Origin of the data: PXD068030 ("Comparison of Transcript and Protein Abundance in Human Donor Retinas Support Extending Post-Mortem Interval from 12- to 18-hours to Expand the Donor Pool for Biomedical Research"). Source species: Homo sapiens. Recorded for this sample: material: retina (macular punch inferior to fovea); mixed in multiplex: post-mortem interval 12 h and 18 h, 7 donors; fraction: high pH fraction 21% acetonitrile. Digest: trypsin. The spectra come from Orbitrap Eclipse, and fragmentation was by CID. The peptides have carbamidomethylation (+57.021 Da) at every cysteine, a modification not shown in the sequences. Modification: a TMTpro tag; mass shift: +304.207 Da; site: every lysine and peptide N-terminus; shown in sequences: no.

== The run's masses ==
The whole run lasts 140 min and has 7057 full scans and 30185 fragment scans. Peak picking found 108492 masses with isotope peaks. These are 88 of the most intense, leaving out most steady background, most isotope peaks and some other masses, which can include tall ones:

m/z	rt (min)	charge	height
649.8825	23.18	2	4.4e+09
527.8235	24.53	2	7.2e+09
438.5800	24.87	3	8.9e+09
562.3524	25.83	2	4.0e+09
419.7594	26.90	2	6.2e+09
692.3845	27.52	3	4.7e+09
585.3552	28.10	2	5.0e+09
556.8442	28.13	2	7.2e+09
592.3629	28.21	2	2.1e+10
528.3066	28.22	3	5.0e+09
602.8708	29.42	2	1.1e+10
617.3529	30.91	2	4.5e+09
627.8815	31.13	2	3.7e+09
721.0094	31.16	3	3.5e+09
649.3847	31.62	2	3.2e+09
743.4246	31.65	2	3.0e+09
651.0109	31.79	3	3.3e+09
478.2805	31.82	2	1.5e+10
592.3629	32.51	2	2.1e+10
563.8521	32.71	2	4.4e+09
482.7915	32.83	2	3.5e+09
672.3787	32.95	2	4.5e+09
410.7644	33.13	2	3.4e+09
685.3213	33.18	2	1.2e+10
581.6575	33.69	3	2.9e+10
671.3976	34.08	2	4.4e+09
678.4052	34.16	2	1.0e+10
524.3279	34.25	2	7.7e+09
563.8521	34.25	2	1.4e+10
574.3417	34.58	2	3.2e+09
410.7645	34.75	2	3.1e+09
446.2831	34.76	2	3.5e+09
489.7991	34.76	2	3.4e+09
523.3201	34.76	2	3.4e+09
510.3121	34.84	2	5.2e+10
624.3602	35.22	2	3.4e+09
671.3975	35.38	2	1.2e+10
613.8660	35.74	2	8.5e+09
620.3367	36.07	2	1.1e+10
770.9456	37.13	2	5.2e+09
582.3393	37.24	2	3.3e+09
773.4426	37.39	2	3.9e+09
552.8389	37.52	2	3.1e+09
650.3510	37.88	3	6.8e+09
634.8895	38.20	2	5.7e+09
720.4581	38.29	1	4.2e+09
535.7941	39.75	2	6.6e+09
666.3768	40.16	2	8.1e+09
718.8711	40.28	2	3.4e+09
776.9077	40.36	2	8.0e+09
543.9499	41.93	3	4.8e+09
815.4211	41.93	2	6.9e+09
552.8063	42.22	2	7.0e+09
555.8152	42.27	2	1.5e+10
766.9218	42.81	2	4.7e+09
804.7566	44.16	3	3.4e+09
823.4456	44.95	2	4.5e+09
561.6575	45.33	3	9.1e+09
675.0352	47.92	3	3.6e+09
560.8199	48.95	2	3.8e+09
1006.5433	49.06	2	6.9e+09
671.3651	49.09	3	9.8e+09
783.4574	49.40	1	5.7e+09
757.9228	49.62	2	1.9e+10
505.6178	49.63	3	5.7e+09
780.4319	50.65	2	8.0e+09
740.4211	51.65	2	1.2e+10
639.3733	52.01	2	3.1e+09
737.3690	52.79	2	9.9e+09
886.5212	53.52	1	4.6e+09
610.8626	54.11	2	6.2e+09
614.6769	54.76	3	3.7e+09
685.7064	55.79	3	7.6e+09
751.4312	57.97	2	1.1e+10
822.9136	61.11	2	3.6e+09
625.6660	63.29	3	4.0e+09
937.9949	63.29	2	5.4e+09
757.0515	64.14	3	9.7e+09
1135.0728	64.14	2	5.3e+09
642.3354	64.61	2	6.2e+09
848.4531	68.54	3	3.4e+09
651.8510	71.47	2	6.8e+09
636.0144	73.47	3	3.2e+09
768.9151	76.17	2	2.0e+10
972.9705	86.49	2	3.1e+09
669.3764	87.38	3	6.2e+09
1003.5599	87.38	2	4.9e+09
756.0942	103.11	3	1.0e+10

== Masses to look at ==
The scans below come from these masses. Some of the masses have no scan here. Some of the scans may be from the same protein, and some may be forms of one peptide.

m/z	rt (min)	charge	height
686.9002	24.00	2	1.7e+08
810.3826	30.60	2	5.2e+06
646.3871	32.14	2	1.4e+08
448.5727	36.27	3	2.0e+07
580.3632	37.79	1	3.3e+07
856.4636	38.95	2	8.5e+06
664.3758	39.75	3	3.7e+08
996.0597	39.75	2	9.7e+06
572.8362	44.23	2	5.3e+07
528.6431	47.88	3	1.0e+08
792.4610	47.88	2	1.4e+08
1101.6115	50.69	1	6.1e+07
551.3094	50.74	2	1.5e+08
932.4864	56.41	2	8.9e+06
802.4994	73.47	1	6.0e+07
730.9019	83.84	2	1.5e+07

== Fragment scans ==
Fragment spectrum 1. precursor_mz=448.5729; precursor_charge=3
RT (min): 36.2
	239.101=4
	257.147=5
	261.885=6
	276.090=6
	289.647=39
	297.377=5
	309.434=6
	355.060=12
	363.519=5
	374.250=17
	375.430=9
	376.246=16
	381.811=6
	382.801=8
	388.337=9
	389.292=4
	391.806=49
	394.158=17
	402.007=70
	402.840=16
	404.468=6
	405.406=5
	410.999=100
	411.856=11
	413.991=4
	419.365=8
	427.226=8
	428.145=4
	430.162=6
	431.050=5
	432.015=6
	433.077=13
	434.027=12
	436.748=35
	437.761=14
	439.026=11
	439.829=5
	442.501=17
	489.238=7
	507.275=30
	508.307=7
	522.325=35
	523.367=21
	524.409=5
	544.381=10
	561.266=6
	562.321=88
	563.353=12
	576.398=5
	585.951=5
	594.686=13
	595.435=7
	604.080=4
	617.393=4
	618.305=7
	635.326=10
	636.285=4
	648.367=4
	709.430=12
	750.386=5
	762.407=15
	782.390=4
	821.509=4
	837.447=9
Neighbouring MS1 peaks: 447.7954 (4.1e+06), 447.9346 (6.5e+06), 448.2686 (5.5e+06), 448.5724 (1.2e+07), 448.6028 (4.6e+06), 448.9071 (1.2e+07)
Annotated peaks:
y4+	507.275
y5+	635.326
y6+	782.390
b1+	376.246
b3+	562.321
b5+	837.447
y4-H2O+	489.238
y5-NH3+	618.305
Peptide matches: {"AADFQLHTH": 0.98}
Source protein: Non-selective voltage-gated ion channel VDAC3 (VDAC3, Q9Y277)

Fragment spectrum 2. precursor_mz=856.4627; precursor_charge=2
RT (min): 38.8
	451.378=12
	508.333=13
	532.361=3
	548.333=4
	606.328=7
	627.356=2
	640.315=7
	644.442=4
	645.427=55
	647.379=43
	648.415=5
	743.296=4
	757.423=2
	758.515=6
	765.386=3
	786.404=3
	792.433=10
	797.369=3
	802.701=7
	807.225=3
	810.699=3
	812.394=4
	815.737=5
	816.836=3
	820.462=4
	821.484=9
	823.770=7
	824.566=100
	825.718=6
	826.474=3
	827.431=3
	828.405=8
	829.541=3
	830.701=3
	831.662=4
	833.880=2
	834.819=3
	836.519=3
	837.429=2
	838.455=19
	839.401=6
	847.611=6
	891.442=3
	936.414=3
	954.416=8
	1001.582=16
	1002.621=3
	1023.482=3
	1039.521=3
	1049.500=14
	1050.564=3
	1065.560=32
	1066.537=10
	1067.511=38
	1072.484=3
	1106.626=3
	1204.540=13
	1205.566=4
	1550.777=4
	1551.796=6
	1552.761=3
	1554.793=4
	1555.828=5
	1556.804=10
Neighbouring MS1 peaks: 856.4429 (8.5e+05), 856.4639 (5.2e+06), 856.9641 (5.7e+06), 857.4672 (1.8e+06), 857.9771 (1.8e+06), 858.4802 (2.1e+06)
Annotated peaks:
y3+	645.427
y4+	758.515
y7+	1106.626
b6+	954.416
b7+	1067.511
y6-H2O+	1001.582
b6-H2O+	936.414
b7-H2O+	1049.500
a7+	1039.521
Peptide matches: {"DADSCTIPPK": 0.90}
Source protein: Unconventional myosin-Va (MYO5A, Q9Y4I1)

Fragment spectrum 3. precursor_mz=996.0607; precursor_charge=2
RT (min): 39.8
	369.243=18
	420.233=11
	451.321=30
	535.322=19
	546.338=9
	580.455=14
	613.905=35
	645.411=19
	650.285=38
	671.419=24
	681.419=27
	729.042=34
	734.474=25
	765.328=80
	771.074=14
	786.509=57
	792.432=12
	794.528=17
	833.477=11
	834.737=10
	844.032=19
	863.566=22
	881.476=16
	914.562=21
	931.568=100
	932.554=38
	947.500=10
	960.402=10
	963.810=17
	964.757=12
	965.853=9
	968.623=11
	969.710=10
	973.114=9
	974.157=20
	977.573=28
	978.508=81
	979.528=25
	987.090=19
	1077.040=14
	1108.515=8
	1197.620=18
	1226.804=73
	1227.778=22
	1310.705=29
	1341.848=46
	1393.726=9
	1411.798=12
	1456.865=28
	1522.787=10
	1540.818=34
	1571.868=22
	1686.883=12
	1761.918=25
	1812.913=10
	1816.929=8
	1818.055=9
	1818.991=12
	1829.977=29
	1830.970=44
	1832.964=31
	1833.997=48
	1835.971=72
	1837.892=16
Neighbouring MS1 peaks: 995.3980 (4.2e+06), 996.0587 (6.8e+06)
Annotated peaks:
y1+	451.321
y3+	681.419
y4+	794.528
y5+	1226.804
y5++	613.905
y6+	1341.848
y6++	671.419
y7+	1456.865
y8+	1571.868
b1+	420.233
b3+	650.285
b4+	765.328
b5+	1197.620
b6+	1310.705
b7+	1411.798
b8+	1540.818
b7-H2O+	1393.726
b8-H2O+	1522.787
prec-H2O++	987.090
Peptide matches: {"N[+0.9840]DDDKLTEK": 0.99}
Source protein: Recoverin (RCVRN, P35243)

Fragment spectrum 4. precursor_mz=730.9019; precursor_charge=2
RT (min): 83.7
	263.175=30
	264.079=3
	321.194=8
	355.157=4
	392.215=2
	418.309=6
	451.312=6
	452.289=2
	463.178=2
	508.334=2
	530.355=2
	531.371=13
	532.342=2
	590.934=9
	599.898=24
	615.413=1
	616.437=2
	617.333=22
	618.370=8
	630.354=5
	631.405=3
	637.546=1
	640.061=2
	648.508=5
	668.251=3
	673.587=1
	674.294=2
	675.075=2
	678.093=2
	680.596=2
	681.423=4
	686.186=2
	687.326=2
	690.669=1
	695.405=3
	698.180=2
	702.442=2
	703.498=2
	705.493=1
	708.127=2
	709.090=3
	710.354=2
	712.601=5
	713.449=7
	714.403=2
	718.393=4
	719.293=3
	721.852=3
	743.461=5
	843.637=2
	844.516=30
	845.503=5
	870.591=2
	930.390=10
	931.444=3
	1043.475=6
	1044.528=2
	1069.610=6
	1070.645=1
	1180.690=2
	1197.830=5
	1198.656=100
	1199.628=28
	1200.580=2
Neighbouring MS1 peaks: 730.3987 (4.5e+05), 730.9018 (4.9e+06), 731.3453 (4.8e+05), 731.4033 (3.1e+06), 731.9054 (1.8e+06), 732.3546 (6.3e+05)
Annotated peaks:
y8+	930.390
y9+	1043.475
b1+	418.309
b2+	531.371
b4+	743.461
b5+	844.516
b7+	1069.610
b8+	1198.656
b8-H2O+	1180.690
internal PQE	355.157
Peptide matches: {"ILPDTPQEPF": 0.99}
Source protein: Collagen alpha-1(XIV) chain (COL14A1, Q05707)

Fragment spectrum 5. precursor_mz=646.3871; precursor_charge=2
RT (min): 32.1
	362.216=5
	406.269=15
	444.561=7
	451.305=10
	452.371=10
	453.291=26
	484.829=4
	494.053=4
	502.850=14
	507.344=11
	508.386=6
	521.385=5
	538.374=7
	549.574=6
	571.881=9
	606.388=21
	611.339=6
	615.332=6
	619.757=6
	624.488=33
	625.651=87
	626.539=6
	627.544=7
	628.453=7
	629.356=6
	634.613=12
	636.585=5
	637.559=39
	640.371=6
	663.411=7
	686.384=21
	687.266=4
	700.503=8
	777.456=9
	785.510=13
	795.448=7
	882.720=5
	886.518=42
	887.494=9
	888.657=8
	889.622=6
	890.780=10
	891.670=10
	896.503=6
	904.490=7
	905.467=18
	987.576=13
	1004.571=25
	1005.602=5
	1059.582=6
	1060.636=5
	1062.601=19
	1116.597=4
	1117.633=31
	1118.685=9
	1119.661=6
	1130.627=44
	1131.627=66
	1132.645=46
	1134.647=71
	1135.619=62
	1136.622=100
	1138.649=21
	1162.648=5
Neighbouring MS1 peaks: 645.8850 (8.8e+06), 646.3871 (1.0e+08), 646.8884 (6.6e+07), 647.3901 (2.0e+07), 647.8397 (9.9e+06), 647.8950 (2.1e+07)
Annotated peaks:
y5+	629.356
y6+	686.384
y8+	886.518
b1+	406.269
b3+	606.388
b4+	663.411
b5+	777.456
b6+	905.467
b7+	1004.571
b8+	1117.633
b6-H2O+	887.494
b7-NH3+	987.576
Peptide matches: {"TTVGNQVIR": 0.99}
Source protein: a variant or close relative of Dynamin-3 (DNM3, Q9UQ16)

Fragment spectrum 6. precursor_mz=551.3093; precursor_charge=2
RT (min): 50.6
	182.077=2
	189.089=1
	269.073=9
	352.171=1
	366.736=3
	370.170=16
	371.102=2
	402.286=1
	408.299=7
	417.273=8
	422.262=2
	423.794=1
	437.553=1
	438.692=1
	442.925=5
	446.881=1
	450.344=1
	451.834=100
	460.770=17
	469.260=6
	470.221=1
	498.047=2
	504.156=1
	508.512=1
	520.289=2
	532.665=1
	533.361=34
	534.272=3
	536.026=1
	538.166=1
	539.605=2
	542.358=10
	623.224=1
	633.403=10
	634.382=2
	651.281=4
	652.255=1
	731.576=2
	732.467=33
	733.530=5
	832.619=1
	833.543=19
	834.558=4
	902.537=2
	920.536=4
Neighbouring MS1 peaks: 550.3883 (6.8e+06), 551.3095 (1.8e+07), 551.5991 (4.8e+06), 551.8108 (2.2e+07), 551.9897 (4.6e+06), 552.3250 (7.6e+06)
Annotated peaks:
y1+	182.077
y3+	370.170
b2+	520.289
b3+	633.403
b4+	732.467
b5+	833.543
b6+	920.536
b6-H2O+	902.537
b5+ iso1	834.558
Peptide matches: {"NTIVTSY": 0.98}
Source protein: Aconitate hydratase, mitochondrial (ACO2, Q99798)

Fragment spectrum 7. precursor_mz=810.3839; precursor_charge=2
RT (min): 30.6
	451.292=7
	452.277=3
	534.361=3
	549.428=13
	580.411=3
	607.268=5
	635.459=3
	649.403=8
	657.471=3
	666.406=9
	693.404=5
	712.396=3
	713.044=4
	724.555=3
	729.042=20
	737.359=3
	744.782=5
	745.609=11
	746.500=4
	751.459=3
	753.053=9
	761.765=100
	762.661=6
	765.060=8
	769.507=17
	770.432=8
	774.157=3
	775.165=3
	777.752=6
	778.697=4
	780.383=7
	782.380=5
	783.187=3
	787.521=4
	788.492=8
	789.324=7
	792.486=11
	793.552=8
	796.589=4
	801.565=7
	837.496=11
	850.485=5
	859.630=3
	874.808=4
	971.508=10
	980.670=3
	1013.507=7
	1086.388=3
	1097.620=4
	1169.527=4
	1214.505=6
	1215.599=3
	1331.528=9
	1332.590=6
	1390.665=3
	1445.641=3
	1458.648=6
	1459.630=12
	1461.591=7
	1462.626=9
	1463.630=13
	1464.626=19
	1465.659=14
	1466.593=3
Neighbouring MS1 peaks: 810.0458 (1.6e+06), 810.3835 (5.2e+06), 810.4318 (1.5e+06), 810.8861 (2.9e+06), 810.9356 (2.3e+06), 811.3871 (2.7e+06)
Annotated peaks:
y5+	607.268
y10+	1214.505
b4+	737.359
b6+	1013.507
b10+	1445.641
Peptide matches: {"TGNCLYGNTCR": 0.90}
Source protein: Zinc finger CCCH domain-containing protein 13 (ZC3H13, Q5T200)

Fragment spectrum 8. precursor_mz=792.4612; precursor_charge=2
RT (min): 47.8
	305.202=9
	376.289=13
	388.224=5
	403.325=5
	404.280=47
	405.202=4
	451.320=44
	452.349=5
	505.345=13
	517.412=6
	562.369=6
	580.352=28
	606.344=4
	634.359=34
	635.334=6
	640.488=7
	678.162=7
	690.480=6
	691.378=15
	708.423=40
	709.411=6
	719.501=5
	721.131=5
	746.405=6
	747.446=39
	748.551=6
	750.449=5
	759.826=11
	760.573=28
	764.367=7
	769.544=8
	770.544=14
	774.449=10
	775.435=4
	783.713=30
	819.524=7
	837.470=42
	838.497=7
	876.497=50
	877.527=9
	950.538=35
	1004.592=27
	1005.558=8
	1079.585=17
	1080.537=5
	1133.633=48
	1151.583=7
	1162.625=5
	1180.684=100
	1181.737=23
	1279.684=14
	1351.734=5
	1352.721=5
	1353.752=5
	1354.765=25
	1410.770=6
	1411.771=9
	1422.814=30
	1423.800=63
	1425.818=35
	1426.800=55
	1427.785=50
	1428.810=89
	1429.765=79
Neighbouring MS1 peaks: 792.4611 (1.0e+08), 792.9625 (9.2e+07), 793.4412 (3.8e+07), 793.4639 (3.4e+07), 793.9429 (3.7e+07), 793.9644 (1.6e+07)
Annotated peaks:
y1+	451.320
y2+	580.352
y3+	708.423
y4+	837.470
y5+	950.538
y6+	1079.585
y7+	1180.684
b1+	404.280
b2+	505.345
b3+	634.359
b4+	747.446
b5+	876.497
b6+	1004.592
b7+	1133.633
y2-H2O+	562.369
y3-NH3+	691.378
y7-H2O+	1162.625
a1+	376.289
Peptide matches: {"VTELEQEK": 0.99}
Source protein: Unconventional myosin-Va (MYO5A, Q9Y4I1)

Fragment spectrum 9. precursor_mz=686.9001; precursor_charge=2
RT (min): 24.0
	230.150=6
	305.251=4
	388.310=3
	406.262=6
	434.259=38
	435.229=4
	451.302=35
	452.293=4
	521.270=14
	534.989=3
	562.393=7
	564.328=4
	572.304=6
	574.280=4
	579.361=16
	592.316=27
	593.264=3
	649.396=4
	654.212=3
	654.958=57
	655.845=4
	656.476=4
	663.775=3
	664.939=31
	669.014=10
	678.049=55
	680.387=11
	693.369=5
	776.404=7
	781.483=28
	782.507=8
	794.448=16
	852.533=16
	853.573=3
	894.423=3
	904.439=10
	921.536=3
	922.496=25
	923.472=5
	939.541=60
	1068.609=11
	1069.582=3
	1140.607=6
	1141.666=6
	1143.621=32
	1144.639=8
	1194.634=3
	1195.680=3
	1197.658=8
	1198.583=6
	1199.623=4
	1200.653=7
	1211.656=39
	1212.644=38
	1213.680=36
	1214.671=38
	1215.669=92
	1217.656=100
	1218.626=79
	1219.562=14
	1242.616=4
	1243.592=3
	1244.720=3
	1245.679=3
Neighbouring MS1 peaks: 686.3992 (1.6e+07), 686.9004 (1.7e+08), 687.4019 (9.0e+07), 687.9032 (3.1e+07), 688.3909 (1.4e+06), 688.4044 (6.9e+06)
Annotated peaks:
y2+	579.361
y4+	781.483
y6+	939.541
b1+	434.259
b3+	592.316
b4+	693.369
b5+	794.448
y6-H2O+	921.536
y6-NH3+	922.496
b5-H2O+	776.404
a1+	406.262
a3+	564.328
Peptide matches: {"EASTTKQ": 0.70, "anything else": 0.30}
Source protein: Trichohyalin-like protein 1 (TCHHL1, Q5QJ38), if the peptide is right

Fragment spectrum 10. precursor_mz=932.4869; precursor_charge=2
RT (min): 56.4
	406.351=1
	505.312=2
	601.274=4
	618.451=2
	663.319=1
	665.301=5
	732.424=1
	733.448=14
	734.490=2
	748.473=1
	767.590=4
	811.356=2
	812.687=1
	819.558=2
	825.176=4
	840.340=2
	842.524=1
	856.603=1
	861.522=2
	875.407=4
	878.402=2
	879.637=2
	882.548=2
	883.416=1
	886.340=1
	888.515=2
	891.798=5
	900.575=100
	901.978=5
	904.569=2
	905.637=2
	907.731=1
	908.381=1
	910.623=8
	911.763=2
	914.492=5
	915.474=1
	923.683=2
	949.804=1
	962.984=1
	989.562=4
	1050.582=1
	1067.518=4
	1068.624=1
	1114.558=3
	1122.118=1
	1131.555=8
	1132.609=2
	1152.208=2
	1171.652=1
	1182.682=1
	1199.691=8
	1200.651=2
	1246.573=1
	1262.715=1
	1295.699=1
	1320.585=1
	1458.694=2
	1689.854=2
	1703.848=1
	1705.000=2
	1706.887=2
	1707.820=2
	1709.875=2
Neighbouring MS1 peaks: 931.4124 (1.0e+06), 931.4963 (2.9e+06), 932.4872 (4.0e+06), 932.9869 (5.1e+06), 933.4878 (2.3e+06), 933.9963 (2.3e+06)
Annotated peaks:
y5+	665.301
y7+	875.407
y9+	1131.555
y10+	1246.573
y12+	1458.694
b2+	505.312
b4+	733.448
b5+	861.522
b6+	989.562
b8+	1199.691
b12+	1689.854
y5-CH4SO+	601.274
b7-H2O+	1068.624
b8-NH3+	1182.682
Peptide matches: {"TVLDQQPIPMM[+15.9949]DR": 0.50, "TVLDQQPIPM[+15.9949]MDR": 0.45}
Source protein: Rod cGMP-specific 3',5'-cyclic phosphodiesterase subunit beta (PDE6B, P35913)

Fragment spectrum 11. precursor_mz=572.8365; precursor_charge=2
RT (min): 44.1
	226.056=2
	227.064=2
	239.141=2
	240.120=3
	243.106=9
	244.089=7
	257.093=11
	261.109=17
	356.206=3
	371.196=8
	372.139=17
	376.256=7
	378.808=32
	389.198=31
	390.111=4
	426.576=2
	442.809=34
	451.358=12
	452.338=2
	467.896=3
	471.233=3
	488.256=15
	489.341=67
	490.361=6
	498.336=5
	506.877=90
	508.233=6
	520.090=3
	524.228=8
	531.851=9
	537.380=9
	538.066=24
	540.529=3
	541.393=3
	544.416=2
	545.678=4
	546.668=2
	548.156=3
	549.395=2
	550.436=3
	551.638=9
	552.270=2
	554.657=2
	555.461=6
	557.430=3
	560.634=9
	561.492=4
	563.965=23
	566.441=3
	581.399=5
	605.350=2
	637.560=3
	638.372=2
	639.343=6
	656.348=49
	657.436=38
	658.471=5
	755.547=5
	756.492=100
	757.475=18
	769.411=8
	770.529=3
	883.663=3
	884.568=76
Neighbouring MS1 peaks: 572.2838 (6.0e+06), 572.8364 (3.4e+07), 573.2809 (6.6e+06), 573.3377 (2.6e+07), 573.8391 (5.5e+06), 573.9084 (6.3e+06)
Annotated peaks:
y3+	389.198
y4+	488.256
y6+	656.348
y7+	769.411
b1+	376.256
b2+	489.341
b4+	657.436
b5+	756.492
b6+	884.568
y2-NH3+	244.089
y4-NH3+	471.233
Peptide matches: {"ALPAVQQN": 0.99}
Source protein: Ubiquitin-like modifier-activating enzyme 1 (UBA1, P22314)

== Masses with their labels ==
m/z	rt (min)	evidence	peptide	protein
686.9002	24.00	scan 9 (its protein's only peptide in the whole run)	EASTTKQ (uncertain)	TCHHL1, if the peptide is right (rests on one peptide)
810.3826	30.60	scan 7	TGNCLYGNTCR	ZC3H13
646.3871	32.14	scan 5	TTVGNQVIR	a variant or close relative of DNM3
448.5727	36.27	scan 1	AADFQLHTH	VDAC3
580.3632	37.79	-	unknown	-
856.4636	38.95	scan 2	DADSCTIPPK	MYO5A
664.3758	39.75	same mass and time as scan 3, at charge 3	N[+0.9840]DDDKLTEK	RCVRN
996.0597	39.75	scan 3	N[+0.9840]DDDKLTEK	RCVRN
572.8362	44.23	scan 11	ALPAVQQN	UBA1
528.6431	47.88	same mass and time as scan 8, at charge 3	VTELEQEK	MYO5A
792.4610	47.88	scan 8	VTELEQEK	MYO5A
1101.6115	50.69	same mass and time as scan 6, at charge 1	NTIVTSY	ACO2
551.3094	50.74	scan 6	NTIVTSY	ACO2
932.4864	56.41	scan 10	TVLDQQPIPMM[+15.9949]DR (site uncertain)	PDE6B
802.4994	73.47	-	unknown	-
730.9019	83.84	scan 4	ILPDTPQEPF	COL14A1

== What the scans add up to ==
- Scans 2 and 8: 2 peptides of Unconventional myosin-Va (MYO5A, Q9Y4I1). These scans cover residues 344-353 and 1162-1169 of its 1855 residues.